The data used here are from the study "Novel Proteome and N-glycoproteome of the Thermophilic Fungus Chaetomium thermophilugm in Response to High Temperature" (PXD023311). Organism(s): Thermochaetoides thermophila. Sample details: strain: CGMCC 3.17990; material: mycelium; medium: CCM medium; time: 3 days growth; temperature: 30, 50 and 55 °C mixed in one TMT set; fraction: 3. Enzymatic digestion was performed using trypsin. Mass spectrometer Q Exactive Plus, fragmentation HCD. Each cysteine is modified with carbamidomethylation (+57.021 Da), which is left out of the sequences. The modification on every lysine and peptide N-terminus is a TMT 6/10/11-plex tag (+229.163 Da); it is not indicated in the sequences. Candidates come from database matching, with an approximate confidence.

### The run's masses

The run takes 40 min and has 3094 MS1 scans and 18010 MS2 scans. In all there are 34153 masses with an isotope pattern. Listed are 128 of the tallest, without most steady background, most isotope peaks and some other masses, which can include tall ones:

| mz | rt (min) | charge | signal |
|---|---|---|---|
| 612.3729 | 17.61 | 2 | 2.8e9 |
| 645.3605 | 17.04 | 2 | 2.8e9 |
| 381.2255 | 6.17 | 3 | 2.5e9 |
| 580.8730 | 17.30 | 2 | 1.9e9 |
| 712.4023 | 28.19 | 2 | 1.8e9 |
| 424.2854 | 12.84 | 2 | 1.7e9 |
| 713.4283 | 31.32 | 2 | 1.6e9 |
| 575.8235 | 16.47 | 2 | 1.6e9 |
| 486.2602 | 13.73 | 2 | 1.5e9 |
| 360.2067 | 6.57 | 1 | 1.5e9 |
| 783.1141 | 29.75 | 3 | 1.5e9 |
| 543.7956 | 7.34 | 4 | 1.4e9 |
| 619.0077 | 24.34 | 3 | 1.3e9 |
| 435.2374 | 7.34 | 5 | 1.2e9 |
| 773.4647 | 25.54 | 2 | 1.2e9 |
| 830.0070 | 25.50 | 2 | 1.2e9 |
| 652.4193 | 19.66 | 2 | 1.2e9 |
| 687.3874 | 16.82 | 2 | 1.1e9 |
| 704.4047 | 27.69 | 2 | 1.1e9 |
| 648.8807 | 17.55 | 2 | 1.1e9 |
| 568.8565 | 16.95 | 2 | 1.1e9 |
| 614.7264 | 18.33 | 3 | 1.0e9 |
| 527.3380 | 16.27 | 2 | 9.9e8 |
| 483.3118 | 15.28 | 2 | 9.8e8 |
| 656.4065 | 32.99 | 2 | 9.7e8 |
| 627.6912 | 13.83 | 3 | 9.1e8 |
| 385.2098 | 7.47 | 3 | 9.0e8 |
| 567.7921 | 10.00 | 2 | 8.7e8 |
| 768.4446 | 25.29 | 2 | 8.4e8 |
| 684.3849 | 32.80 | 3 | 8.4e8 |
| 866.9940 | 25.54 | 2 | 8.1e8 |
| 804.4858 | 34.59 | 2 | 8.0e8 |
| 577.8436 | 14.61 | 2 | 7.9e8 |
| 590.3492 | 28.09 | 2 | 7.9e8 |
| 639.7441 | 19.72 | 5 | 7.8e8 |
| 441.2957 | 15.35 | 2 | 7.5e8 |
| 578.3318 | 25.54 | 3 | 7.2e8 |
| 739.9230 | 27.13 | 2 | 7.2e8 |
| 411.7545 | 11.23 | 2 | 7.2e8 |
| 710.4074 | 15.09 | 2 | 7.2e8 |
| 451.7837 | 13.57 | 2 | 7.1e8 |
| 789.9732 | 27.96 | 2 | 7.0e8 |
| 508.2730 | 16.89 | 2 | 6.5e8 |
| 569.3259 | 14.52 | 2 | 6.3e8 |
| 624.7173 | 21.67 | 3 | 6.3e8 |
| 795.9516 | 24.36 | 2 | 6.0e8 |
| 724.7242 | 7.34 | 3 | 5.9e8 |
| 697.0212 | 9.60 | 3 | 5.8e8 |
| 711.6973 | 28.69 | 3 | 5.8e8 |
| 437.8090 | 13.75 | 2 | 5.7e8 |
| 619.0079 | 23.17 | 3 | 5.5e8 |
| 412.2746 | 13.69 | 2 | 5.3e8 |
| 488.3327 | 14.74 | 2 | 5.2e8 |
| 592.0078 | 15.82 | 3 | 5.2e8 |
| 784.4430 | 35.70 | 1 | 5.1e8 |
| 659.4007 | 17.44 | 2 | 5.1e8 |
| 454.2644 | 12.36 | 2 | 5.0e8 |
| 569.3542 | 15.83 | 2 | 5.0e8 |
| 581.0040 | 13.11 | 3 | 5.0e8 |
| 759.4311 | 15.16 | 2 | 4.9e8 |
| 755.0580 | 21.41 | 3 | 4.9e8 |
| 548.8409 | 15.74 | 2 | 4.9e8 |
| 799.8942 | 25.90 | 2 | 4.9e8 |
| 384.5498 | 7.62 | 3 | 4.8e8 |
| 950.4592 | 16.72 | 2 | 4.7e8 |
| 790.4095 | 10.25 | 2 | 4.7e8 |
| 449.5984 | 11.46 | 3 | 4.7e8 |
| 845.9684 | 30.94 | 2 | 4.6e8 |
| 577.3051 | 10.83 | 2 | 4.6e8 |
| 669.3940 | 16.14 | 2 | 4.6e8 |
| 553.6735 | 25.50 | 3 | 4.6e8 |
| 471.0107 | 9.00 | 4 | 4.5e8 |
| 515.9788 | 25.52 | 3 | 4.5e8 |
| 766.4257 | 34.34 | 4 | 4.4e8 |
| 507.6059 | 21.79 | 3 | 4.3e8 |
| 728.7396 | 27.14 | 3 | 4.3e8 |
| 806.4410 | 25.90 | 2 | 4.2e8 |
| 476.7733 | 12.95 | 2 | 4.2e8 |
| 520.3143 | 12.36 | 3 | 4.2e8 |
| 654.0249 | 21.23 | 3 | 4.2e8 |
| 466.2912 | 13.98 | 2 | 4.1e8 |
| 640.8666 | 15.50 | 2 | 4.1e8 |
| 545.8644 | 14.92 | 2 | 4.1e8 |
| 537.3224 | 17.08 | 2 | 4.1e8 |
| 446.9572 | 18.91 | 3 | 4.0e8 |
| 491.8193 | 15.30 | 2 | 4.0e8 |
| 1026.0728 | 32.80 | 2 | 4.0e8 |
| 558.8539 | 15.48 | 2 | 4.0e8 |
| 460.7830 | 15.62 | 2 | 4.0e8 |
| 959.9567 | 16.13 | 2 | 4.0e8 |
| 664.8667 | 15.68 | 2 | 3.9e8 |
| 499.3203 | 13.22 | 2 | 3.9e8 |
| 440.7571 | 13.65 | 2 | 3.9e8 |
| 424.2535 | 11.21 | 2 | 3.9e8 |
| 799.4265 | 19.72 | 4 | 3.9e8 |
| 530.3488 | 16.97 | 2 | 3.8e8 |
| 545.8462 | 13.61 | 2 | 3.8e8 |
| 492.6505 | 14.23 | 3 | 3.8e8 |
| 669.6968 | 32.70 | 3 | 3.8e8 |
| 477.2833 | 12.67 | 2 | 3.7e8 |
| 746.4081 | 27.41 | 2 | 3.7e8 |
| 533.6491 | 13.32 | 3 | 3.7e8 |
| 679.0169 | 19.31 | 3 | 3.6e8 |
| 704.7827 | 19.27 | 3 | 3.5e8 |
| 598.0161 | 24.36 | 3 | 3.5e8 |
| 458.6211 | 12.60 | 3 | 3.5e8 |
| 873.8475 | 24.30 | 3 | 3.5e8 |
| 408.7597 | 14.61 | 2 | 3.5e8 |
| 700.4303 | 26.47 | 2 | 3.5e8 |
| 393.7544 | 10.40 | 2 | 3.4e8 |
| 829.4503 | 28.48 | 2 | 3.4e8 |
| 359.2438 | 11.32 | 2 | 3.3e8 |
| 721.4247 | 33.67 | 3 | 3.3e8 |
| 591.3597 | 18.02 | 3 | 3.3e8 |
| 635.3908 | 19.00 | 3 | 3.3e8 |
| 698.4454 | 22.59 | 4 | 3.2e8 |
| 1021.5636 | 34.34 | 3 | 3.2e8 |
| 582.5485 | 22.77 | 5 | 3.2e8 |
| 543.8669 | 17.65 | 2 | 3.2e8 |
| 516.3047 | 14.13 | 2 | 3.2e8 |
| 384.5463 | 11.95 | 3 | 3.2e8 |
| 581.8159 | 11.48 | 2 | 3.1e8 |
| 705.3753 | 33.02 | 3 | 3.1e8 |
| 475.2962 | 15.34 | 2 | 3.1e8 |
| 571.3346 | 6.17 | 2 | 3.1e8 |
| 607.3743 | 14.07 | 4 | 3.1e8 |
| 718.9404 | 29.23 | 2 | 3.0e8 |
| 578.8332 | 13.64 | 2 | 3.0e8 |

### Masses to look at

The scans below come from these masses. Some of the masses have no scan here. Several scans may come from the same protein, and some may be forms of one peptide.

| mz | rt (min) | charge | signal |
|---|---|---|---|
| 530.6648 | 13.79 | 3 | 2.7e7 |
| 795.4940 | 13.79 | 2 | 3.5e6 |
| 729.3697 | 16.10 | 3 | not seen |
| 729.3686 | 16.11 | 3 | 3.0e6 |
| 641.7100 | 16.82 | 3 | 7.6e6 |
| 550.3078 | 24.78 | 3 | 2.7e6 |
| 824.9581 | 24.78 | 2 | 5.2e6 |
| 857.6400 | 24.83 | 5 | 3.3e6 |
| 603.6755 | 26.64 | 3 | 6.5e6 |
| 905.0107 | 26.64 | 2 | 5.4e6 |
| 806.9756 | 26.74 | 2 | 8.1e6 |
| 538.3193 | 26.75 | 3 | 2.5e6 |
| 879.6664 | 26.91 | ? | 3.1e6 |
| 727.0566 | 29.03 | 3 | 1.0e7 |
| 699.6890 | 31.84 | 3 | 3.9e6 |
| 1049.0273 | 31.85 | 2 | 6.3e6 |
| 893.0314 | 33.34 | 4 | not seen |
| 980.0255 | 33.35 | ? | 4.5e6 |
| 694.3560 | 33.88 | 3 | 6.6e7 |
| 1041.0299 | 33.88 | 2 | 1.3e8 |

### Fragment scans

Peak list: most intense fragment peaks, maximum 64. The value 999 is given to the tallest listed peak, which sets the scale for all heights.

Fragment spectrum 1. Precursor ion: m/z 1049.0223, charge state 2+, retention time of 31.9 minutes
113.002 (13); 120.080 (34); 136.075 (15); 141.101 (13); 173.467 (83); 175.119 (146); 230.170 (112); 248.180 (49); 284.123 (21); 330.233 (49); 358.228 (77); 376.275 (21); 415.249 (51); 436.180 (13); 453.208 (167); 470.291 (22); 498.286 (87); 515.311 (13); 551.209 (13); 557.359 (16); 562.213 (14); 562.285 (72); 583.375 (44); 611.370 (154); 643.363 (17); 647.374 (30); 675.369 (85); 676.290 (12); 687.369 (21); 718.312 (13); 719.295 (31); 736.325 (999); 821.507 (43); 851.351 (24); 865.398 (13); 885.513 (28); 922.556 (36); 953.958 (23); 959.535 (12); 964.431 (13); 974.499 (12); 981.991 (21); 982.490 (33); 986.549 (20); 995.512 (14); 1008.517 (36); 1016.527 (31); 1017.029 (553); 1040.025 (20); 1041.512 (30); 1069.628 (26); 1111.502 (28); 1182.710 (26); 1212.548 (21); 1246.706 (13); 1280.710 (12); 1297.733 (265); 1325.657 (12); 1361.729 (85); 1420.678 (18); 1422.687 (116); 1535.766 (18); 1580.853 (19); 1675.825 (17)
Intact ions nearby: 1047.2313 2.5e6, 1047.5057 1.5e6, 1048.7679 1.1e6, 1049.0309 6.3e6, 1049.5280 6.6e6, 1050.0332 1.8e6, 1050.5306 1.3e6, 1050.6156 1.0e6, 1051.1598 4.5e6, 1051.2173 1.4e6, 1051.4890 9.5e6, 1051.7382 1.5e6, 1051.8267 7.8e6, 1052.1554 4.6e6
ID: QGM[+15.9949]LPLTFIDPADYDR
Est. probability: 0.90
Marked peaks:
113.002 (13) = unknown; 120.080 (34) = imm F; 136.075 (15) = imm Y; 141.101 (13) = unknown; 173.467 (83) = unknown; 175.119 (146) = y1; 230.170 (112) = cleaved tag; 248.180 (49) = unknown; 284.123 (21) = int DPA; 330.233 (49) = a1; 358.228 (77) = b1; 376.275 (21) = unknown; 415.249 (51) = b2; 436.180 (13) = y3-NH3; 453.208 (167) = y3; 470.291 (22) = unknown; 498.286 (87) = b3-CH4SO; 515.311 (13) = unknown; 551.209 (13) = y4-NH3; 557.359 (16) = unknown; 562.213 (14) = int PADYD; 562.285 (72) = b3; 583.375 (44) = unknown; 611.370 (154) = b4-CH4SO; 643.363 (17) = unknown; 647.374 (30) = a4; 675.369 (85) = b4; 676.290 (12) = unknown; 687.369 (21) = int PLTFID; 718.312 (13) = y6-H2O; 719.295 (31) = y6-NH3; 736.325 (999) = y6; 821.507 (43) = b6-CH4SO; 851.351 (24) = y7; 865.398 (13) = unknown; 885.513 (28) = b6; 922.556 (36) = b7-CH4SO; 953.958 (23) = unknown; 959.535 (12) = unknown; 964.431 (13) = y8; 974.499 (12) = unknown; 981.991 (21) = unknown; 982.490 (33) = unknown; 986.549 (20) = b7; 995.512 (14) = unknown; 1008.517 (36) = unknown; 1016.527 (31) = unknown; 1017.029 (553) = precursor-CH4SO^2+; 1040.025 (20) = precursor-H2O^2+; 1041.512 (30) = unknown; 1069.628 (26) = b8-CH4SO; 1111.502 (28) = y9; 1182.710 (26) = b9-CH4SO; 1212.548 (21) = y10; 1246.706 (13) = b9; 1280.710 (12) = unknown; 1297.733 (265) = b10-CH4SO; 1325.657 (12) = unknown; 1361.729 (85) = b10; 1420.678 (18) = unknown; 1422.687 (116) = y12; 1535.766 (18) = y13; 1580.853 (19) = b13-CH4SO; 1675.825 (17) = y15-CH4SO

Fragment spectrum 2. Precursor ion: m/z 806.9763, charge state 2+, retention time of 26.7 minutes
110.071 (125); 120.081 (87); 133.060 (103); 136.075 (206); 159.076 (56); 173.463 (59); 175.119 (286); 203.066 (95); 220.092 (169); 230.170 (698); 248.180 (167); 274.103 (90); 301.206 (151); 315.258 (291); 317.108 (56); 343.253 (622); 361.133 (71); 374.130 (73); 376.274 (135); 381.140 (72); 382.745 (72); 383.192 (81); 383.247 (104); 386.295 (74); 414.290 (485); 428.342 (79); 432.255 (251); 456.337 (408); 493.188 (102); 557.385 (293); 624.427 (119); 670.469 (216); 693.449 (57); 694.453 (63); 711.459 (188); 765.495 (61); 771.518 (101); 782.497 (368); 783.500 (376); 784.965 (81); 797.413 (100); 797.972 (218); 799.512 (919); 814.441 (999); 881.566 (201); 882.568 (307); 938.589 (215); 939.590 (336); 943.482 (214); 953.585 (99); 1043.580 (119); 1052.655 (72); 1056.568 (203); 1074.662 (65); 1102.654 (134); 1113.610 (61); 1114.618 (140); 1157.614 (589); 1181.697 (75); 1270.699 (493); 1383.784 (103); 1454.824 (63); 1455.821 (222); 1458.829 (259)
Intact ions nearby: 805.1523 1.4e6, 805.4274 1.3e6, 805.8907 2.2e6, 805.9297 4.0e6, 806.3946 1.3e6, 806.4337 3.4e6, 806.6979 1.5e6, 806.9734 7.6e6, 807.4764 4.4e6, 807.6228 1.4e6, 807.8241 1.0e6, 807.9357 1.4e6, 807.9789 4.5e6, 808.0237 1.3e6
ID: LITLEPGVESAVR
Est. probability: 0.99
Marked peaks:
110.071 (125) = unknown; 120.081 (87) = unknown; 133.060 (103) = unknown; 136.075 (206) = unknown; 159.076 (56) = int SA; 173.463 (59) = unknown; 175.119 (286) = y1; 203.066 (95) = unknown; 220.092 (169) = unknown; 230.170 (698) = cleaved tag; 248.180 (167) = unknown; 274.103 (90) = unknown; 301.206 (151) = unknown; 315.258 (291) = a1; 317.108 (56) = unknown; 343.253 (622) = b1; 361.133 (71) = unknown; 374.130 (73) = unknown; 376.274 (135) = unknown; 381.140 (72) = unknown; 382.745 (72) = unknown; 383.192 (81) = int EPGV; 383.247 (104) = unknown; 386.295 (74) = unknown; 414.290 (485) = unknown; 428.342 (79) = a2; 432.255 (251) = y4; 456.337 (408) = b2; 493.188 (102) = unknown; 557.385 (293) = b3; 624.427 (119) = unknown; 670.469 (216) = b4; 693.449 (57) = unknown; 694.453 (63) = unknown; 711.459 (188) = unknown; 765.495 (61) = unknown; 771.518 (101) = a5; 782.497 (368) = unknown; 783.500 (376) = unknown; 784.965 (81) = unknown; 797.413 (100) = y8-NH3; 797.972 (218) = precursor-H2O^2+; 799.512 (919) = b5; 814.441 (999) = y8; 881.566 (201) = unknown; 882.568 (307) = unknown; 938.589 (215) = unknown; 939.590 (336) = unknown; 943.482 (214) = y9; 953.585 (99) = b7; 1043.580 (119) = unknown; 1052.655 (72) = b8; 1056.568 (203) = y10; 1074.662 (65) = unknown; 1102.654 (134) = unknown; 1113.610 (61) = unknown; 1114.618 (140) = unknown; 1157.614 (589) = y11; 1181.697 (75) = b9; 1270.699 (493) = y12; 1383.784 (103) = unknown; 1454.824 (63) = unknown; 1455.821 (222) = unknown; 1458.829 (259) = unknown

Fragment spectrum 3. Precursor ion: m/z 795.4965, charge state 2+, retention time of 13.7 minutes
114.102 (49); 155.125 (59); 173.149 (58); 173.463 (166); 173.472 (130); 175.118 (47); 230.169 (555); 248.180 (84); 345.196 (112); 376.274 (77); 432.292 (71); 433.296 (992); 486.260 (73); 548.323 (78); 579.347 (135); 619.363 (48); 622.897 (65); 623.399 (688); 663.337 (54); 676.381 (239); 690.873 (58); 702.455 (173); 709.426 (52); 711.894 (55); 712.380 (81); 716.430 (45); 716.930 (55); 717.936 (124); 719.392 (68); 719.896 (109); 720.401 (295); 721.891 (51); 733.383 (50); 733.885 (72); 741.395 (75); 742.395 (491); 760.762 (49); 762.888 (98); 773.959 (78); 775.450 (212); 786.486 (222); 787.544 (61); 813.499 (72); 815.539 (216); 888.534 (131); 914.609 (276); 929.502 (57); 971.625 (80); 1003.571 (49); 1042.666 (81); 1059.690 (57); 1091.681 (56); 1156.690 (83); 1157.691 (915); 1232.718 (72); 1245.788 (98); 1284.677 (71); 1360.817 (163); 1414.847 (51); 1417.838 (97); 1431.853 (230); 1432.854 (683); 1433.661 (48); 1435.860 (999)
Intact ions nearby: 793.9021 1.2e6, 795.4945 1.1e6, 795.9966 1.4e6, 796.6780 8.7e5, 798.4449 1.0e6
ID: DKLVGADGK
Est. probability: 0.99
Marked peaks:
114.102 (49) = unknown; 155.125 (59) = unknown; 173.149 (58) = unknown; 173.463 (166) = unknown; 173.472 (130) = unknown; 175.118 (47) = unknown; 230.169 (555) = cleaved tag; 248.180 (84) = unknown; 345.196 (112) = b1; 376.274 (77) = y1; 432.292 (71) = unknown; 433.296 (992) = y2; 486.260 (73) = unknown; 548.323 (78) = y3; 579.347 (135) = b7^2+; 619.363 (48) = y4; 622.897 (65) = unknown; 623.399 (688) = y8^2+; 663.337 (54) = unknown; 676.381 (239) = y5; 690.873 (58) = unknown; 702.455 (173) = b2; 709.426 (52) = unknown; 711.894 (55) = unknown; 712.380 (81) = unknown; 716.430 (45) = unknown; 716.930 (55) = unknown; 717.936 (124) = unknown; 719.392 (68) = unknown; 719.896 (109) = unknown; 720.401 (295) = unknown; 721.891 (51) = unknown; 733.383 (50) = unknown; 733.885 (72) = unknown; 741.395 (75) = unknown; 742.395 (491) = unknown; 760.762 (49) = unknown; 762.888 (98) = unknown; 773.959 (78) = unknown; 775.450 (212) = y6; 786.486 (222) = precursor-H2O^2+; 787.544 (61) = a3; 813.499 (72) = unknown; 815.539 (216) = b3; 888.534 (131) = y7; 914.609 (276) = b4; 929.502 (57) = unknown; 971.625 (80) = b5; 1003.571 (49) = unknown; 1042.666 (81) = b6; 1059.690 (57) = unknown; 1091.681 (56) = unknown; 1156.690 (83) = unknown; 1157.691 (915) = b7; 1232.718 (72) = unknown; 1245.788 (98) = y8; 1284.677 (71) = unknown; 1360.817 (163) = unknown; 1414.847 (51) = unknown; 1417.838 (97) = unknown; 1431.853 (230) = unknown; 1432.854 (683) = unknown; 1433.661 (48) = unknown; 1435.860 (999) = unknown

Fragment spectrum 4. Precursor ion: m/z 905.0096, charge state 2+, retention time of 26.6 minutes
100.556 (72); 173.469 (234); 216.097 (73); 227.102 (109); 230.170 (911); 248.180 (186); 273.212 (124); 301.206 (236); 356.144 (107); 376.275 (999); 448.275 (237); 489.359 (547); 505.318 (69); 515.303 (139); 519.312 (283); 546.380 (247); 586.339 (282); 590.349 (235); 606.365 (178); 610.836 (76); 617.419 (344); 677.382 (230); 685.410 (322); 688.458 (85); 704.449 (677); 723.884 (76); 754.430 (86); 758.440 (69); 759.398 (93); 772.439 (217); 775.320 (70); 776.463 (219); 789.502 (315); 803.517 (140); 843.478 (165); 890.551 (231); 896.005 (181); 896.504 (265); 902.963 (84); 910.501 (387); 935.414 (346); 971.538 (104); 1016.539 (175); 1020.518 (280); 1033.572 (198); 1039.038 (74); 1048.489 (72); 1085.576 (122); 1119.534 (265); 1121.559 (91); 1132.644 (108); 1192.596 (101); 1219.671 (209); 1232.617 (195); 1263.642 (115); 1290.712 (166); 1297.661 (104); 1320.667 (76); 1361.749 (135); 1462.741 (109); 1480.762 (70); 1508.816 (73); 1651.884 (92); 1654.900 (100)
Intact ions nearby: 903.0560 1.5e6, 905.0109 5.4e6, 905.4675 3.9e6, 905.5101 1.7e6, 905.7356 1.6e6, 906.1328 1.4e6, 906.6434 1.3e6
ID: AFAASVEDTAAGLK
Est. probability: 0.99
Marked peaks:
100.556 (72) = unknown; 173.469 (234) = unknown; 216.097 (73) = unknown; 227.102 (109) = unknown; 230.170 (911) = cleaved tag; 248.180 (186) = unknown; 273.212 (124) = a1; 301.206 (236) = b1; 356.144 (107) = unknown; 376.275 (999) = y1; 448.275 (237) = b2; 489.359 (547) = y2; 505.318 (69) = unknown; 515.303 (139) = unknown; 519.312 (283) = b3; 546.380 (247) = y3; 586.339 (282) = unknown; 590.349 (235) = b4; 606.365 (178) = unknown; 610.836 (76) = unknown; 617.419 (344) = y4; 677.382 (230) = b5; 685.410 (322) = unknown; 688.458 (85) = y5; 704.449 (677) = unknown; 723.884 (76) = unknown; 754.430 (86) = unknown; 758.440 (69) = b6-H2O; 759.398 (93) = unknown; 772.439 (217) = unknown; 775.320 (70) = unknown; 776.463 (219) = unknown; 789.502 (315) = y6; 803.517 (140) = unknown; 843.478 (165) = unknown; 890.551 (231) = unknown; 896.005 (181) = precursor-H2O^2+; 896.504 (265) = precursor-NH3^2+; 902.963 (84) = unknown; 910.501 (387) = unknown; 935.414 (346) = unknown; 971.538 (104) = unknown; 1016.539 (175) = y8-NH3; 1020.518 (280) = b8; 1033.572 (198) = y8; 1039.038 (74) = unknown; 1048.489 (72) = unknown; 1085.576 (122) = unknown; 1119.534 (265) = unknown; 1121.559 (91) = b9; 1132.644 (108) = y9; 1192.596 (101) = b10; 1219.671 (209) = y10; 1232.617 (195) = unknown; 1263.642 (115) = b11; 1290.712 (166) = y11; 1297.661 (104) = unknown; 1320.667 (76) = b12; 1361.749 (135) = y12; 1462.741 (109) = unknown; 1480.762 (70) = unknown; 1508.816 (73) = y13; 1651.884 (92) = unknown; 1654.900 (100) = unknown

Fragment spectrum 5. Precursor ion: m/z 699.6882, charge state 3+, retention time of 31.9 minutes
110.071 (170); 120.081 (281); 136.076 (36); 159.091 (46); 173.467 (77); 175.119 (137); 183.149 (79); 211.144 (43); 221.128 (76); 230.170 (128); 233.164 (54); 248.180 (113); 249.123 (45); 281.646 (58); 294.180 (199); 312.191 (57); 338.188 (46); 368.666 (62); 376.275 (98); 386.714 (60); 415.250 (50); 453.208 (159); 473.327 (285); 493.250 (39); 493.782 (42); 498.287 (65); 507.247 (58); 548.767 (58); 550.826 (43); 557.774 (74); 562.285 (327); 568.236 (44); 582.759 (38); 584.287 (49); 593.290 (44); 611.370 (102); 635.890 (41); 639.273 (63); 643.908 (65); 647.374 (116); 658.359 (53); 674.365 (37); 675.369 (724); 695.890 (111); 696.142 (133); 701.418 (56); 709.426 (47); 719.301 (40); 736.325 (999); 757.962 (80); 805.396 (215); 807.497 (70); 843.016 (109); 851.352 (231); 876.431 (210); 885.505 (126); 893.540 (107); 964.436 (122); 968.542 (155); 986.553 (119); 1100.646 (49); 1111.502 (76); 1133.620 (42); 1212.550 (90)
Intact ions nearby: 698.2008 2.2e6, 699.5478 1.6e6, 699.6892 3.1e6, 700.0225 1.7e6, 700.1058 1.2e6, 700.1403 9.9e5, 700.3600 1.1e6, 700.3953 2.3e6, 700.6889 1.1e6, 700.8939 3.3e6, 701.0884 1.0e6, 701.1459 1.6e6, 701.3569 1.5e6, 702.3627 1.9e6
The same neutral mass as scan 1, at another charge and at about the same time. Recurring here: that scan's b7, y1, y3, y6, y7, y8, y9 and y10.
ID: QGM[+15.9949]LPLTFIDPADYDR
Est. probability: 0.99
Marked peaks:
110.071 (170) = unknown; 120.081 (281) = imm F; 136.076 (36) = imm Y; 159.091 (46) = unknown; 173.467 (77) = unknown; 175.119 (137) = y1; 183.149 (79) = int LP-CO; 211.144 (43) = int LP; 221.128 (76) = int TF-CO; 230.170 (128) = cleaved tag; 233.164 (54) = unknown; 248.180 (113) = unknown; 249.123 (45) = int TF; 281.646 (58) = unknown; 294.180 (199) = int PLT-H2O; 312.191 (57) = int PLT; 338.188 (46) = unknown; 368.666 (62) = y6^2+; 376.275 (98) = unknown; 386.714 (60) = unknown; 415.250 (50) = b2; 453.208 (159) = y3; 473.327 (285) = unknown; 493.250 (39) = unknown; 493.782 (42) = unknown; 498.287 (65) = b3-CH4SO; 507.247 (58) = unknown; 548.767 (58) = unknown; 550.826 (43) = unknown; 557.774 (74) = unknown; 562.285 (327) = b3; 568.236 (44) = y4; 582.759 (38) = unknown; 584.287 (49) = unknown; 593.290 (44) = unknown; 611.370 (102) = b4-CH4SO; 635.890 (41) = unknown; 639.273 (63) = y5; 643.908 (65) = unknown; 647.374 (116) = a4; 658.359 (53) = unknown; 674.365 (37) = unknown; 675.369 (724) = b4; 695.890 (111) = unknown; 696.142 (133) = unknown; 701.418 (56) = unknown; 709.426 (47) = unknown; 719.301 (40) = y6-NH3; 736.325 (999) = y6; 757.962 (80) = unknown; 805.396 (215) = unknown; 807.497 (70) = unknown; 843.016 (109) = unknown; 851.352 (231) = y7; 876.431 (210) = unknown; 885.505 (126) = b6; 893.540 (107) = unknown; 964.436 (122) = y8; 968.542 (155) = b7-H2O; 986.553 (119) = b7; 1100.646 (49) = unknown; 1111.502 (76) = y9; 1133.620 (42) = b8; 1212.550 (90) = y10

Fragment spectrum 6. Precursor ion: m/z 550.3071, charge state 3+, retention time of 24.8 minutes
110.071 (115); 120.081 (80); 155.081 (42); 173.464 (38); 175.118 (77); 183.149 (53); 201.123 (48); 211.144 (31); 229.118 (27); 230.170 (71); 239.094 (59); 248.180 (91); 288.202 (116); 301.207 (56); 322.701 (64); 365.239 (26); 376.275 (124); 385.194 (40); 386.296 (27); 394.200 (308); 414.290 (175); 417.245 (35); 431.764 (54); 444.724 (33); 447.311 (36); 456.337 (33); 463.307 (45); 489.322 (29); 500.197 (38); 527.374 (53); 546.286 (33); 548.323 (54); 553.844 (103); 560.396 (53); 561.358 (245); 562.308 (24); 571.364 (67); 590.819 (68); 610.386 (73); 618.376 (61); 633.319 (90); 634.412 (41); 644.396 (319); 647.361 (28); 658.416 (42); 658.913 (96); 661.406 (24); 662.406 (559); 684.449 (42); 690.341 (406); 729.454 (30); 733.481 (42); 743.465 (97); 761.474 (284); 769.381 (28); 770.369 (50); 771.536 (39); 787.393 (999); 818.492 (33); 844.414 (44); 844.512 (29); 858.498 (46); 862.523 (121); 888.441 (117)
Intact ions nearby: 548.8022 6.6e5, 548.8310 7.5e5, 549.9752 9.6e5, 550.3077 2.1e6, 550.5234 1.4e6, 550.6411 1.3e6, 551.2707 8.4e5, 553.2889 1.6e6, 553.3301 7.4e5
ID: AIFTVTPGSEQ[+0.9840]IR
Est. probability: 0.99
Marked peaks:
110.071 (115) = unknown; 120.081 (80) = imm F; 155.081 (42) = int PG; 173.464 (38) = unknown; 175.118 (77) = y1; 183.149 (53) = unknown; 201.123 (48) = int TV; 211.144 (31) = unknown; 229.118 (27) = unknown; 230.170 (71) = cleaved tag; 239.094 (59) = unknown; 248.180 (91) = unknown; 288.202 (116) = y2; 301.207 (56) = b1; 322.701 (64) = unknown; 365.239 (26) = unknown; 376.275 (124) = unknown; 385.194 (40) = y7-H2O^2+; 386.296 (27) = a2; 394.200 (308) = y7^2+; 414.290 (175) = b2; 417.245 (35) = y3; 431.764 (54) = unknown; 444.724 (33) = y8^2+; 447.311 (36) = unknown; 456.337 (33) = unknown; 463.307 (45) = unknown; 489.322 (29) = unknown; 500.197 (38) = int PGSEQ[+0.9840]; 527.374 (53) = unknown; 546.286 (33) = y4; 548.323 (54) = unknown; 553.844 (103) = unknown; 560.396 (53) = unknown; 561.358 (245) = b3; 562.308 (24) = unknown; 571.364 (67) = unknown; 590.819 (68) = unknown; 610.386 (73) = unknown; 618.376 (61) = unknown; 633.319 (90) = y5; 634.412 (41) = a4; 644.396 (319) = b4-H2O; 647.361 (28) = unknown; 658.416 (42) = unknown; 658.913 (96) = unknown; 661.406 (24) = unknown; 662.406 (559) = b4; 684.449 (42) = unknown; 690.341 (406) = y6; 729.454 (30) = unknown; 733.481 (42) = a5; 743.465 (97) = b5-H2O; 761.474 (284) = b5; 769.381 (28) = y7-H2O; 770.369 (50) = y7-NH3; 771.536 (39) = unknown; 787.393 (999) = y7; 818.492 (33) = unknown; 844.414 (44) = unknown; 844.512 (29) = b6-H2O; 858.498 (46) = unknown; 862.523 (121) = b6; 888.441 (117) = y8

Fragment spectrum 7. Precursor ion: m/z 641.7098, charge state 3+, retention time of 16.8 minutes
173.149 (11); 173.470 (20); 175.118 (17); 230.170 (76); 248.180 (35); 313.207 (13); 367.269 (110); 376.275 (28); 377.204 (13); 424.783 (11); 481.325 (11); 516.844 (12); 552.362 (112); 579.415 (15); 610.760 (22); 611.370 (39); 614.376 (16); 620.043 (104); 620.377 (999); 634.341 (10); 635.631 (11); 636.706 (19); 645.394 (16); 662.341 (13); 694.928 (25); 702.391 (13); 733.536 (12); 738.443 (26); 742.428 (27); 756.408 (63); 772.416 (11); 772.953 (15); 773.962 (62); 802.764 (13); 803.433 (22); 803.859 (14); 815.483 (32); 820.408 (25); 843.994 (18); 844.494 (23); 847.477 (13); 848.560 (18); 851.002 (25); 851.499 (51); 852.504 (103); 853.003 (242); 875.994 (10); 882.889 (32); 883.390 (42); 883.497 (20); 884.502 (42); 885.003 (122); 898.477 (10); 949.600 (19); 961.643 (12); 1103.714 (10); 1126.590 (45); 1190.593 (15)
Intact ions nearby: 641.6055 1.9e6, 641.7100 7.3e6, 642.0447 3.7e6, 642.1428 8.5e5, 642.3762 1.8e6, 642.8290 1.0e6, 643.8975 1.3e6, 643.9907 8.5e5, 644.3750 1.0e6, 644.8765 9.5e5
ID: M[+15.9949]ASVADAALDKK
Est. probability: 0.99
Marked peaks:
173.149 (11) = unknown; 173.470 (20) = unknown; 175.118 (17) = unknown; 230.170 (76) = cleaved tag; 248.180 (35) = unknown; 313.207 (13) = unknown; 367.269 (110) = y2^2+; 376.275 (28) = y1; 377.204 (13) = b1; 424.783 (11) = y3^2+; 481.325 (11) = y4^2+; 516.844 (12) = y5^2+; 552.362 (112) = y6^2+; 579.415 (15) = unknown; 610.760 (22) = unknown; 611.370 (39) = unknown; 614.376 (16) = unknown; 620.043 (104) = unknown; 620.377 (999) = precursor-CH4SO^3+; 634.341 (10) = b4; 635.631 (11) = unknown; 636.706 (19) = unknown; 645.394 (16) = y8^2+; 662.341 (13) = unknown; 694.928 (25) = y9^2+; 702.391 (13) = unknown; 733.536 (12) = y2; 738.443 (26) = y10^2+; 742.428 (27) = unknown; 756.408 (63) = b6-CH4SO; 772.416 (11) = unknown; 772.953 (15) = unknown; 773.962 (62) = y11^2+; 802.764 (13) = unknown; 803.433 (22) = unknown; 803.859 (14) = unknown; 815.483 (32) = unknown; 820.408 (25) = b6; 843.994 (18) = unknown; 844.494 (23) = unknown; 847.477 (13) = unknown; 848.560 (18) = y3; 851.002 (25) = unknown; 851.499 (51) = unknown; 852.504 (103) = unknown; 853.003 (242) = unknown; 875.994 (10) = unknown; 882.889 (32) = unknown; 883.390 (42) = unknown; 883.497 (20) = unknown; 884.502 (42) = unknown; 885.003 (122) = unknown; 898.477 (10) = b8-CH4SO; 949.600 (19) = unknown; 961.643 (12) = y4; 1103.714 (10) = y6; 1126.590 (45) = b10-CH4SO; 1190.593 (15) = b10

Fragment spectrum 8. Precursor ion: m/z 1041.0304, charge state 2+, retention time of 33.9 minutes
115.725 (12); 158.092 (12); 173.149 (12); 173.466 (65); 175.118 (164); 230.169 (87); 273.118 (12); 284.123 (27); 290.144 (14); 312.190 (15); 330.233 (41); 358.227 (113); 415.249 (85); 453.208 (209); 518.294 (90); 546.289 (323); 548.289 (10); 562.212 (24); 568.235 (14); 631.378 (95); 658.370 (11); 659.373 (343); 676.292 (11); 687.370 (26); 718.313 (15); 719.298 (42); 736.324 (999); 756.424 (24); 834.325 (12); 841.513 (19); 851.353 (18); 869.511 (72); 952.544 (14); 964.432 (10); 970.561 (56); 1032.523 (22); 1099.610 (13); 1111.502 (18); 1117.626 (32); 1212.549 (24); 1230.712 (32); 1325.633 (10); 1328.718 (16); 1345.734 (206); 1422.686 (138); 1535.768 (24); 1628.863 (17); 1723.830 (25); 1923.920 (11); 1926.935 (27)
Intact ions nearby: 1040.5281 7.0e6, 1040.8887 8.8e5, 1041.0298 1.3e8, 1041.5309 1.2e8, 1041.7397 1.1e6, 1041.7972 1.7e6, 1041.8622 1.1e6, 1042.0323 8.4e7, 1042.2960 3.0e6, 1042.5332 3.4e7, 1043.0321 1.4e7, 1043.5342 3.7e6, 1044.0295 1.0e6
Against scan 1, the neutral mass is about 15.98 Da lighter. Recurring here: that scan's y3, y6, y7, y8, y9, y10, y12 and y13. Moved by the same mass: scan 1's b3 to 546.289, b4 to 659.373, b6 to 869.511, b7 to 970.561, b9 to 1230.712.
ID: QGMLPLTFIDPADYDR
Est. probability: 0.99
Marked peaks:
115.725 (12) = unknown; 158.092 (12) = y1-NH3; 173.149 (12) = unknown; 173.466 (65) = unknown; 175.118 (164) = y1; 230.169 (87) = cleaved tag; 273.118 (12) = y2-NH3; 284.123 (27) = int DPA; 290.144 (14) = y2; 312.190 (15) = int PLT; 330.233 (41) = a1; 358.227 (113) = b1; 415.249 (85) = b2; 453.208 (209) = y3; 518.294 (90) = a3; 546.289 (323) = b3; 548.289 (10) = unknown; 562.212 (24) = int PADYD; 568.235 (14) = y4; 631.378 (95) = a4; 658.370 (11) = unknown; 659.373 (343) = b4; 676.292 (11) = unknown; 687.370 (26) = int PLTFID; 718.313 (15) = y6-H2O; 719.298 (42) = y6-NH3; 736.324 (999) = y6; 756.424 (24) = b5; 834.325 (12) = y7-NH3; 841.513 (19) = a6; 851.353 (18) = y7; 869.511 (72) = b6; 952.544 (14) = b7-H2O; 964.432 (10) = y8; 970.561 (56) = b7; 1032.523 (22) = precursor-NH3^2+; 1099.610 (13) = b8-H2O; 1111.502 (18) = y9; 1117.626 (32) = b8; 1212.549 (24) = y10; 1230.712 (32) = b9; 1325.633 (10) = y11; 1328.718 (16) = b10-NH3; 1345.734 (206) = b10; 1422.686 (138) = y12; 1535.768 (24) = y13; 1628.863 (17) = b13; 1723.830 (25) = y15; 1923.920 (11) = unknown; 1926.935 (27) = unknown

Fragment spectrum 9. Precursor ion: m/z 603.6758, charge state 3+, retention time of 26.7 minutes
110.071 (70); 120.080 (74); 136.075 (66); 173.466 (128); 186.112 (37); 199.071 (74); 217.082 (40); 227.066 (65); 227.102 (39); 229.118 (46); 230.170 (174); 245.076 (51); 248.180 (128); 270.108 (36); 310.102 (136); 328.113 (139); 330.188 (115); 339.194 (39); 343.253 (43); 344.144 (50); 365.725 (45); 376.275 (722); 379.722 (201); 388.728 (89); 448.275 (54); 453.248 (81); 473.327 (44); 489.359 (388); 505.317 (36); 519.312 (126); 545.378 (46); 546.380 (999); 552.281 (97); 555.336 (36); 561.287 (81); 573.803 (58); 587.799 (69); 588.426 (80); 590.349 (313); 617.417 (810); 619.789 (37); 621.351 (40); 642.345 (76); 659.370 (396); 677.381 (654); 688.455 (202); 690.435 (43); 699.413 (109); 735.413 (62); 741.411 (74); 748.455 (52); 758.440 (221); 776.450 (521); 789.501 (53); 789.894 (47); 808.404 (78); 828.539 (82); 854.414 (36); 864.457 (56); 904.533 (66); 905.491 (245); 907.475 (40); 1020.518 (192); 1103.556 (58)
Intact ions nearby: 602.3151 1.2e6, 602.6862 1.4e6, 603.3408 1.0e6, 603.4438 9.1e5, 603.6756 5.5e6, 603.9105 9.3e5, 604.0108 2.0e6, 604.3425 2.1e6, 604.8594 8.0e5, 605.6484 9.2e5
Same neutral mass as scan 4, at another charge and at about the same time. Recurring here: that scan's b5, b8, y1, y2, y3, y4, y5 and y6.
ID: AFAASVEDTAAGLK
Est. probability: 0.99
Marked peaks:
110.071 (70) = unknown; 120.080 (74) = imm F; 136.075 (66) = unknown; 173.466 (128) = unknown; 186.112 (37) = unknown; 199.071 (74) = int DT-H2O; 217.082 (40) = int DT; 227.066 (65) = int ED-H2O; 227.102 (39) = unknown; 229.118 (46) = int VE; 230.170 (174) = cleaved tag; 245.076 (51) = int ED; 248.180 (128) = unknown; 270.108 (36) = unknown; 310.102 (136) = unknown; 328.113 (139) = unknown; 330.188 (115) = unknown; 339.194 (39) = unknown; 343.253 (43) = unknown; 344.144 (50) = int VED; 365.725 (45) = unknown; 376.275 (722) = y1; 379.722 (201) = unknown; 388.728 (89) = unknown; 448.275 (54) = b2; 453.248 (81) = unknown; 473.327 (44) = unknown; 489.359 (388) = y2; 505.317 (36) = unknown; 519.312 (126) = b3; 545.378 (46) = unknown; 546.380 (999) = y3; 552.281 (97) = unknown; 555.336 (36) = unknown; 561.287 (81) = unknown; 573.803 (58) = unknown; 587.799 (69) = unknown; 588.426 (80) = unknown; 590.349 (313) = b4; 617.417 (810) = y4; 619.789 (37) = unknown; 621.351 (40) = unknown; 642.345 (76) = unknown; 659.370 (396) = b5-H2O; 677.381 (654) = b5; 688.455 (202) = y5; 690.435 (43) = unknown; 699.413 (109) = unknown; 735.413 (62) = unknown; 741.411 (74) = unknown; 748.455 (52) = a6; 758.440 (221) = b6-H2O; 776.450 (521) = b6; 789.501 (53) = y6; 789.894 (47) = unknown; 808.404 (78) = unknown; 828.539 (82) = unknown; 854.414 (36) = unknown; 864.457 (56) = unknown; 904.533 (66) = y7; 905.491 (245) = b7; 907.475 (40) = unknown; 1020.518 (192) = b8; 1103.556 (58) = b9-H2O

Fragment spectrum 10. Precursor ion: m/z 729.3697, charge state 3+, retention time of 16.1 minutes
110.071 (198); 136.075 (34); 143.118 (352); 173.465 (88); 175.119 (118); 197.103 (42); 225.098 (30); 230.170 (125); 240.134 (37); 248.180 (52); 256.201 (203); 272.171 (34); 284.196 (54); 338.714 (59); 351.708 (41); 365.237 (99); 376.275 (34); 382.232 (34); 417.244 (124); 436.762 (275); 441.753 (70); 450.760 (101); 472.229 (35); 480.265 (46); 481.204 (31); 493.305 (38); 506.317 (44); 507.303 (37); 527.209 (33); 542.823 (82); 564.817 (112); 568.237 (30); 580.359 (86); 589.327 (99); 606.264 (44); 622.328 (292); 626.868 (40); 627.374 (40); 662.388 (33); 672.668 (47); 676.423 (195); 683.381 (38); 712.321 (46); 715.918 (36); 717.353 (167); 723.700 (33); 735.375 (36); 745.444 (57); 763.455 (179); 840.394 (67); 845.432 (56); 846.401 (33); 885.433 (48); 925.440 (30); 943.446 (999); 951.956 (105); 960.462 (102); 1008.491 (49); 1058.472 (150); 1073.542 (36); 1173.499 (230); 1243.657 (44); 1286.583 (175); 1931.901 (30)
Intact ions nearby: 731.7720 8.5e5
ID: none found

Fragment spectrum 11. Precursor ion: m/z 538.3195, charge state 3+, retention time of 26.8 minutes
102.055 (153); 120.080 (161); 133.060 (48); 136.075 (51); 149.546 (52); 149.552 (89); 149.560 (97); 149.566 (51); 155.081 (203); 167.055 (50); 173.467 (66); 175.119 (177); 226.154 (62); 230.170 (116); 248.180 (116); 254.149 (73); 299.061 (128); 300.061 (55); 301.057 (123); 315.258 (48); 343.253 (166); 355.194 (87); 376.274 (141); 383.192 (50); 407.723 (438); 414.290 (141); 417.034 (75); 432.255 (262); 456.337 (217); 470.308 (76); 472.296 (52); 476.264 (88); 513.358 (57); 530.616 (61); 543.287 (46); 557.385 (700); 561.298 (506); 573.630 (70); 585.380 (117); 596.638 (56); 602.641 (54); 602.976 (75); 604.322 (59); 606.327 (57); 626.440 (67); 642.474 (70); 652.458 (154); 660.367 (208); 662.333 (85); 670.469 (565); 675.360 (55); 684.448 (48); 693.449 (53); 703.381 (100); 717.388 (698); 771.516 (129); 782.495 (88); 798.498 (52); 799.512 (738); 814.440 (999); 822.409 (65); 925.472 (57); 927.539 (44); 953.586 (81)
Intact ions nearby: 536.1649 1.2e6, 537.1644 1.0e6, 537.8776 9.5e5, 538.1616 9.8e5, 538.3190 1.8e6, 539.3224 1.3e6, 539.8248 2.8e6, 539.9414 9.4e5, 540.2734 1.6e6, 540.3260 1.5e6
Same neutral mass as scan 2, at another charge and at about the same time. Shared peaks include that scan's b2, b3, b4, b5, b7, y1, y4 and y8.
ID: LITLEPGVESAVR
Est. probability: 0.99
Marked peaks:
102.055 (153) = imm E; 120.080 (161) = unknown; 133.060 (48) = unknown; 136.075 (51) = unknown; 149.546 (52) = unknown; 149.552 (89) = unknown; 149.560 (97) = unknown; 149.566 (51) = unknown; 155.081 (203) = int PG; 167.055 (50) = unknown; 173.467 (66) = unknown; 175.119 (177) = y1; 226.154 (62) = unknown; 230.170 (116) = cleaved tag; 248.180 (116) = unknown; 254.149 (73) = int PGV; 299.061 (128) = unknown; 300.061 (55) = unknown; 301.057 (123) = unknown; 315.258 (48) = a1; 343.253 (166) = b1; 355.194 (87) = unknown; 376.274 (141) = unknown; 383.192 (50) = int EPGV; 407.723 (438) = y8^2+; 414.290 (141) = unknown; 417.034 (75) = unknown; 432.255 (262) = y4; 456.337 (217) = b2; 470.308 (76) = unknown; 472.296 (52) = unknown; 476.264 (88) = unknown; 513.358 (57) = unknown; 530.616 (61) = unknown; 543.287 (46) = y5-H2O; 557.385 (700) = b3; 561.298 (506) = y5; 573.630 (70) = unknown; 585.380 (117) = unknown; 596.638 (56) = unknown; 602.641 (54) = unknown; 602.976 (75) = unknown; 604.322 (59) = unknown; 606.327 (57) = unknown; 626.440 (67) = unknown; 642.474 (70) = a4; 652.458 (154) = b4-H2O; 660.367 (208) = y6; 662.333 (85) = unknown; 670.469 (565) = b4; 675.360 (55) = unknown; 684.448 (48) = unknown; 693.449 (53) = unknown; 703.381 (100) = unknown; 717.388 (698) = y7; 771.516 (129) = a5; 782.495 (88) = unknown; 798.498 (52) = unknown; 799.512 (738) = b5; 814.440 (999) = y8; 822.409 (65) = unknown; 925.472 (57) = y9-H2O; 927.539 (44) = unknown; 953.586 (81) = b7

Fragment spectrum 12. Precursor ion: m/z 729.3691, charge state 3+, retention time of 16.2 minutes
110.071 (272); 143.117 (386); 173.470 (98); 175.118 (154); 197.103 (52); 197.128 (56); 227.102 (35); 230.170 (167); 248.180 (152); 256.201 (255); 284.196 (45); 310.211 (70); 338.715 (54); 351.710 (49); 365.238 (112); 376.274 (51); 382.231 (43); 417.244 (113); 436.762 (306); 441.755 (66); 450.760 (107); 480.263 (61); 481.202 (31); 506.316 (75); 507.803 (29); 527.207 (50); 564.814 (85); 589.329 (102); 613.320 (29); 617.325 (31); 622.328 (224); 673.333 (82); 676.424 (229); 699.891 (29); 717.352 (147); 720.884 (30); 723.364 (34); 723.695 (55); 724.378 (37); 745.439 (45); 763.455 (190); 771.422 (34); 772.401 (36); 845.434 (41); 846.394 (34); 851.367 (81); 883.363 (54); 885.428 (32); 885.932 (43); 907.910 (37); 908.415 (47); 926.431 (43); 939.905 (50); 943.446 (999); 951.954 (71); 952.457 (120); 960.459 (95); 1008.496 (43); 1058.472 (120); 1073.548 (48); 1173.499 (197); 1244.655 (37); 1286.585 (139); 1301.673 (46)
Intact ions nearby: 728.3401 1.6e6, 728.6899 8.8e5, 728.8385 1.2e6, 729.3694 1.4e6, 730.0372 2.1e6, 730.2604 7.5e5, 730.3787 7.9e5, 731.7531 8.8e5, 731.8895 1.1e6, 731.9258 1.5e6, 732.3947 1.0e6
ID: unknown

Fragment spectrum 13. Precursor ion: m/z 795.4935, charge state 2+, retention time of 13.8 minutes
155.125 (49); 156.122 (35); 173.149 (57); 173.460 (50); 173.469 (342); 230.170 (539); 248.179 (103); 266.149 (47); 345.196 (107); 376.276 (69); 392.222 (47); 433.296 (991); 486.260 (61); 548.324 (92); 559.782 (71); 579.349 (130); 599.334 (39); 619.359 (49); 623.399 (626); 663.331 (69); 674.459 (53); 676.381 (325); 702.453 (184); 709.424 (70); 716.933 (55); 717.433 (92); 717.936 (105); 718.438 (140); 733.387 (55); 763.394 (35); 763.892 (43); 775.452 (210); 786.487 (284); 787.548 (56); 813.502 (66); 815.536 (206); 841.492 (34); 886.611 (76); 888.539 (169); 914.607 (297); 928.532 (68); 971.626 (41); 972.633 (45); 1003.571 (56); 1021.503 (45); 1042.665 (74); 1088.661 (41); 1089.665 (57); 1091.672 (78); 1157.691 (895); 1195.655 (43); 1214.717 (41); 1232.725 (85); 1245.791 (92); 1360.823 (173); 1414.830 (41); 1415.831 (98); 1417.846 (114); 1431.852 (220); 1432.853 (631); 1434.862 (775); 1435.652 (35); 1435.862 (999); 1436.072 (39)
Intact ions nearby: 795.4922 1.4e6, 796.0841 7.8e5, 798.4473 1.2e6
The same precursor as scan 3 and at about the same time. The peaks in common include that scan's y2, y3, y4, y5, y6, y7, y8 and y8^2+.
ID: DKLVGADGK
Est. probability: 0.99
Marked peaks:
155.125 (49) = unknown; 156.122 (35) = unknown; 173.149 (57) = unknown; 173.460 (50) = unknown; 173.469 (342) = unknown; 230.170 (539) = cleaved tag; 248.179 (103) = unknown; 266.149 (47) = unknown; 345.196 (107) = b1; 376.276 (69) = y1; 392.222 (47) = unknown; 433.296 (991) = y2; 486.260 (61) = unknown; 548.324 (92) = y3; 559.782 (71) = unknown; 579.349 (130) = b7^2+; 599.334 (39) = unknown; 619.359 (49) = y4; 623.399 (626) = y8^2+; 663.331 (69) = unknown; 674.459 (53) = a2; 676.381 (325) = y5; 702.453 (184) = b2; 709.424 (70) = unknown; 716.933 (55) = unknown; 717.433 (92) = unknown; 717.936 (105) = unknown; 718.438 (140) = unknown; 733.387 (55) = unknown; 763.394 (35) = unknown; 763.892 (43) = unknown; 775.452 (210) = y6; 786.487 (284) = precursor-H2O^2+; 787.548 (56) = a3; 813.502 (66) = unknown; 815.536 (206) = b3; 841.492 (34) = unknown; 886.611 (76) = a4; 888.539 (169) = y7; 914.607 (297) = b4; 928.532 (68) = unknown; 971.626 (41) = b5; 972.633 (45) = b5 M+1; 1003.571 (56) = unknown; 1021.503 (45) = unknown; 1042.665 (74) = b6; 1088.661 (41) = unknown; 1089.665 (57) = unknown; 1091.672 (78) = unknown; 1157.691 (895) = b7; 1195.655 (43) = unknown; 1214.717 (41) = b8; 1232.725 (85) = unknown; 1245.791 (92) = y8; 1360.823 (173) = unknown; 1414.830 (41) = unknown; 1415.831 (98) = unknown; 1417.846 (114) = unknown; 1431.852 (220) = unknown; 1432.853 (631) = unknown; 1434.862 (775) = unknown; 1435.652 (35) = unknown; 1435.862 (999) = unknown; 1436.072 (39) = unknown

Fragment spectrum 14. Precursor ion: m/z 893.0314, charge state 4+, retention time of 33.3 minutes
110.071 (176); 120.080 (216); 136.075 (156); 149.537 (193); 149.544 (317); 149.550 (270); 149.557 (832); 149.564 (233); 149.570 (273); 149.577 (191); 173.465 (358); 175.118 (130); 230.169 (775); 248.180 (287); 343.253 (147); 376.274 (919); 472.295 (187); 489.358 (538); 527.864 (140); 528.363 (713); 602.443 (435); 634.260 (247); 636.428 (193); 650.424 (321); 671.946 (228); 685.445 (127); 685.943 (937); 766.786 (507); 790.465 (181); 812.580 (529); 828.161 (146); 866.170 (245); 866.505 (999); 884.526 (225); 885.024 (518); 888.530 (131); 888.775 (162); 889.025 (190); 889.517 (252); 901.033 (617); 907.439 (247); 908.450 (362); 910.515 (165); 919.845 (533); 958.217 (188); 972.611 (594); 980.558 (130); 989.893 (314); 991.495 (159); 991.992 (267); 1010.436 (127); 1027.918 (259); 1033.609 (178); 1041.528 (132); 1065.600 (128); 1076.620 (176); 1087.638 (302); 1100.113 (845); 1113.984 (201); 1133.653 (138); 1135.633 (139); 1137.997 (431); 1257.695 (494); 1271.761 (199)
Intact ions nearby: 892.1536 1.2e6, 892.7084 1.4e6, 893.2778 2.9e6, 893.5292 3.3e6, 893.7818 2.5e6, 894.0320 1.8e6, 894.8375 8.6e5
ID: LQ[+0.9840]ILKPFAPWDGKDAIDCPILIK
Est. probability: 0.99
Marked peaks:
110.071 (176) = unknown; 120.080 (216) = imm F; 136.075 (156) = unknown; 149.537 (193) = unknown; 149.544 (317) = unknown; 149.550 (270) = unknown; 149.557 (832) = unknown; 149.564 (233) = unknown; 149.570 (273) = unknown; 149.577 (191) = unknown; 173.465 (358) = unknown; 175.118 (130) = unknown; 230.169 (775) = cleaved tag; 248.180 (287) = unknown; 343.253 (147) = b1; 376.274 (919) = y1; 472.295 (187) = b2; 489.358 (538) = y2; 527.864 (140) = unknown; 528.363 (713) = b5^2+; 602.443 (435) = y3; 634.260 (247) = unknown; 636.428 (193) = unknown; 650.424 (321) = b7^2+; 671.946 (228) = unknown; 685.445 (127) = unknown; 685.943 (937) = b8^2+; 766.786 (507) = b14^3+; 790.465 (181) = b15^3+; 812.580 (529) = y5; 828.161 (146) = b16^3+; 866.170 (245) = unknown; 866.505 (999) = b17^3+; 884.526 (225) = unknown; 885.024 (518) = b11^2+; 888.530 (131) = precursor-H2O^4+; 888.775 (162) = precursor-NH3^4+; 889.025 (190) = precursor-NH3^4+ M+1; 889.517 (252) = unknown; 901.033 (617) = y12^2+; 907.439 (247) = unknown; 908.450 (362) = unknown; 910.515 (165) = unknown; 919.845 (533) = b18^3+; 958.217 (188) = unknown; 972.611 (594) = y6; 980.558 (130) = unknown; 989.893 (314) = b20^3+; 991.495 (159) = unknown; 991.992 (267) = unknown; 1010.436 (127) = unknown; 1027.918 (259) = unknown; 1033.609 (178) = unknown; 1041.528 (132) = unknown; 1065.600 (128) = unknown; 1076.620 (176) = unknown; 1087.638 (302) = y7; 1100.113 (845) = y15^2+; 1113.984 (201) = unknown; 1133.653 (138) = unknown; 1135.633 (139) = y16^2+; 1137.997 (431) = unknown; 1257.695 (494) = y18^2+; 1271.761 (199) = y9

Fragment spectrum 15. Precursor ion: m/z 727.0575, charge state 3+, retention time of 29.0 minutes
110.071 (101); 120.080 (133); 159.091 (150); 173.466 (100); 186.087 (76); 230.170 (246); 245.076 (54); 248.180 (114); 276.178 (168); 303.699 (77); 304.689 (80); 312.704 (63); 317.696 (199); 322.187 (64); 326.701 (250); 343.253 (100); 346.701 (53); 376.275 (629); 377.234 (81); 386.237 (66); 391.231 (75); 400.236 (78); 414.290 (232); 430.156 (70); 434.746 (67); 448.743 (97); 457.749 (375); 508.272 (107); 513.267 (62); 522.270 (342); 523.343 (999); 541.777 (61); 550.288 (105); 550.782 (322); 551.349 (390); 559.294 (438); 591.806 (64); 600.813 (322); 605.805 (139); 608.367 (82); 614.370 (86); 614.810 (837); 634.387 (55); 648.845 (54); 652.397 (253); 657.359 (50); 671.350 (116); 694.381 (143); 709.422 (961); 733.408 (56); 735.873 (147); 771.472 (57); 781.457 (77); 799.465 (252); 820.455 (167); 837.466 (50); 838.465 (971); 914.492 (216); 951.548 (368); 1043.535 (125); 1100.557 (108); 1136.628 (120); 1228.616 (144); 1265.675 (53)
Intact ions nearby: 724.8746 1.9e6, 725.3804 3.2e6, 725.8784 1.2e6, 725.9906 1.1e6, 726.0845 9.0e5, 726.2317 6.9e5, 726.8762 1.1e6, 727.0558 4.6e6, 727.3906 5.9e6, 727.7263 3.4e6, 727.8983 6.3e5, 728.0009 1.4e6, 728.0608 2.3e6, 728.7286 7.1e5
ID: LAHTFN[+0.9840]EGQIEWFK
Est. probability: 0.99
Marked peaks:
110.071 (101) = imm H; 120.080 (133) = imm F; 159.091 (150) = imm W; 173.466 (100) = unknown; 186.087 (76) = int GQ; 230.170 (246) = cleaved tag; 245.076 (54) = int N[+0.9840]E; 248.180 (114) = unknown; 276.178 (168) = b3^2+; 303.699 (77) = unknown; 304.689 (80) = unknown; 312.704 (63) = unknown; 317.696 (199) = b4-H2O^2+; 322.187 (64) = unknown; 326.701 (250) = b4^2+; 343.253 (100) = b1; 346.701 (53) = y3-NH3^2+; 376.275 (629) = y1; 377.234 (81) = unknown; 386.237 (66) = unknown; 391.231 (75) = b5-H2O^2+; 400.236 (78) = b5^2+; 414.290 (232) = b2; 430.156 (70) = int N[+0.9840]EGQ; 434.746 (67) = unknown; 448.743 (97) = b6-H2O^2+; 457.749 (375) = b6^2+; 508.272 (107) = unknown; 513.267 (62) = b7-H2O^2+; 522.270 (342) = b7^2+; 523.343 (999) = y2; 541.777 (61) = b8-H2O^2+; 550.288 (105) = unknown; 550.782 (322) = b8^2+; 551.349 (390) = b3; 559.294 (438) = unknown; 591.806 (64) = unknown; 600.813 (322) = unknown; 605.805 (139) = b9-H2O^2+; 608.367 (82) = unknown; 614.370 (86) = unknown; 614.810 (837) = b9^2+; 634.387 (55) = b4-H2O; 648.845 (54) = unknown; 652.397 (253) = b4; 657.359 (50) = unknown; 671.350 (116) = b10^2+; 694.381 (143) = unknown; 709.422 (961) = y3; 733.408 (56) = unknown; 735.873 (147) = b11^2+; 771.472 (57) = a5; 781.457 (77) = b5-H2O; 799.465 (252) = b5; 820.455 (167) = y4-H2O; 837.466 (50) = unknown; 838.465 (971) = y4; 914.492 (216) = b6; 951.548 (368) = y5; 1043.535 (125) = b7; 1100.557 (108) = b8; 1136.628 (120) = y7; 1228.616 (144) = b9; 1265.675 (53) = y8

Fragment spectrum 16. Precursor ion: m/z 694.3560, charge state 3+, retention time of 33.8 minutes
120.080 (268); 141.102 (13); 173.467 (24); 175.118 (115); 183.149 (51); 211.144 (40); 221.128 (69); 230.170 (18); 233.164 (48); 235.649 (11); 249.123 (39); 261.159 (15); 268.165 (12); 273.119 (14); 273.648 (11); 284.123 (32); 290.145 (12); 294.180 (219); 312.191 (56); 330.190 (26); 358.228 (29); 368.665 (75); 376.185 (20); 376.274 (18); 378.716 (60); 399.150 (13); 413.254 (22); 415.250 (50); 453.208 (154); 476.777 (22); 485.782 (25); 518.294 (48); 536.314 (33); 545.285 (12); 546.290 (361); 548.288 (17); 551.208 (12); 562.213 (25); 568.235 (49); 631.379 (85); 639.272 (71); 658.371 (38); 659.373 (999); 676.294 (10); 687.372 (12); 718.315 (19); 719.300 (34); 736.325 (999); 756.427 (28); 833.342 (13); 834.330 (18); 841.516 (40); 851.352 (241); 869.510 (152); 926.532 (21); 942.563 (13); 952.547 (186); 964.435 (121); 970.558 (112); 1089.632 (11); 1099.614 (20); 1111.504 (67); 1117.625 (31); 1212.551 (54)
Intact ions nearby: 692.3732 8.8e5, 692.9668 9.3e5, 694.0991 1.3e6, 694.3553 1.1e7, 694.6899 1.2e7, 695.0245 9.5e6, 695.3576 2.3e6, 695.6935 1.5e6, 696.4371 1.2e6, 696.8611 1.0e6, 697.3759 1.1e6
The same neutral mass as scan 8, at another charge and at about the same time. Shared peaks include scan 8's y2, y3, y4, y6, y7, y8, y9 and y10.
ID: QGMLPLTFIDPADYDR
Est. probability: 0.99
Marked peaks:
120.080 (268) = imm F; 141.102 (13) = unknown; 173.467 (24) = unknown; 175.118 (115) = y1; 183.149 (51) = int LP-CO; 211.144 (40) = int LP; 221.128 (69) = int TF-CO; 230.170 (18) = cleaved tag; 233.164 (48) = int FI-CO; 235.649 (11) = unknown; 249.123 (39) = int TF; 261.159 (15) = int FI; 268.165 (12) = unknown; 273.119 (14) = y2-NH3; 273.648 (11) = unknown; 284.123 (32) = int DPA; 290.145 (12) = y2; 294.180 (219) = int PLT-H2O; 312.191 (56) = int PLT; 330.190 (26) = unknown; 358.228 (29) = b1; 368.665 (75) = y6^2+; 376.185 (20) = int FID; 376.274 (18) = unknown; 378.716 (60) = unknown; 399.150 (13) = int DPAD; 413.254 (22) = unknown; 415.250 (50) = b2; 453.208 (154) = y3; 476.777 (22) = unknown; 485.782 (25) = unknown; 518.294 (48) = a3; 536.314 (33) = unknown; 545.285 (12) = unknown; 546.290 (361) = b3; 548.288 (17) = unknown; 551.208 (12) = y4-NH3; 562.213 (25) = int PADYD; 568.235 (49) = y4; 631.379 (85) = a4; 639.272 (71) = y5; 658.371 (38) = unknown; 659.373 (999) = b4; 676.294 (10) = unknown; 687.372 (12) = int PLTFID; 718.315 (19) = y6-H2O; 719.300 (34) = y6-NH3; 736.325 (999) = y6; 756.427 (28) = b5; 833.342 (13) = y7-H2O; 834.330 (18) = y7-NH3; 841.516 (40) = a6; 851.352 (241) = y7; 869.510 (152) = b6; 926.532 (21) = unknown; 942.563 (13) = a7; 952.547 (186) = b7-H2O; 964.435 (121) = y8; 970.558 (112) = b7; 1089.632 (11) = a8; 1099.614 (20) = b8-H2O; 1111.504 (67) = y9; 1117.625 (31) = b8; 1212.551 (54) = y10

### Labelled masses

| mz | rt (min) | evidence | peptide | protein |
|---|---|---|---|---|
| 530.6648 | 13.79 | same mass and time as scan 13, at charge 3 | DKLVGADGK | Aconitate hydratase, mitochondrial (G0SB45) |
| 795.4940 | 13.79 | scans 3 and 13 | DKLVGADGK | Aconitate hydratase, mitochondrial (G0SB45) |
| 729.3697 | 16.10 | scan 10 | unknown | - |
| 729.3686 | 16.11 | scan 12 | unknown | - |
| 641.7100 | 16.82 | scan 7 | M[+15.9949]ASVADAALDKK | Aconitate hydratase, mitochondrial (G0SB45) |
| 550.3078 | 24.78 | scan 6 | AIFTVTPGSEQ[+0.9840]IR | Aconitate hydratase, mitochondrial (G0SB45) |
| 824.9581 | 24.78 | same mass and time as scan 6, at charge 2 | AIFTVTPGSEQ[+0.9840]IR | Aconitate hydratase, mitochondrial (G0SB45) |
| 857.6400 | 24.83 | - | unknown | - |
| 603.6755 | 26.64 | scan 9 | AFAASVEDTAAGLK | Sorting nexin-4 (G0SHU6) |
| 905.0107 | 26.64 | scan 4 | AFAASVEDTAAGLK | Sorting nexin-4 (G0SHU6) |
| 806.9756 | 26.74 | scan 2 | LITLEPGVESAVR | Sorting nexin-4 (G0SHU6) |
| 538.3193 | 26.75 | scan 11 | LITLEPGVESAVR | Sorting nexin-4 (G0SHU6) |
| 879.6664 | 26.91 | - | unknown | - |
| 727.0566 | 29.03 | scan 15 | LAHTFN[+0.9840]EGQIEWFK | Aconitate hydratase, mitochondrial (G0SB45) |
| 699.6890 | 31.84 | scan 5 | QGM[+15.9949]LPLTFIDPADYDR | Aconitate hydratase, mitochondrial (G0SB45) |
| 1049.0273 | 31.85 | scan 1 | QGM[+15.9949]LPLTFIDPADYDR | Aconitate hydratase, mitochondrial (G0SB45) |
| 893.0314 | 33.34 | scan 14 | LQ[+0.9840]ILKPFAPWDGKDAIDCPILIK | Aconitate hydratase, mitochondrial (G0SB45) |
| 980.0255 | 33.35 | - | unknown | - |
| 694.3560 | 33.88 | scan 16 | QGMLPLTFIDPADYDR | Aconitate hydratase, mitochondrial (G0SB45) |
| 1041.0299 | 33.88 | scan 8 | QGMLPLTFIDPADYDR | Aconitate hydratase, mitochondrial (G0SB45) |

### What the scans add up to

- Scans 1, 3, 5, 6, 7, 8, 13, 14, 15 and 16: 6 peptides of Aconitate hydratase, mitochondrial (CTHT_0048840, G0SB45, Chaetomium thermophilum). These scans cover residues 26-37, 396-408, 496-504, 549-571, 686-701 and 737-750 of its 764 residues.
- Scans 2, 4, 9 and 11: 2 peptides of Sorting nexin-4 (CTHT_0073420, G0SHU6, Chaetomium thermophilum). These scans cover residues 277-303 of its 487 residues.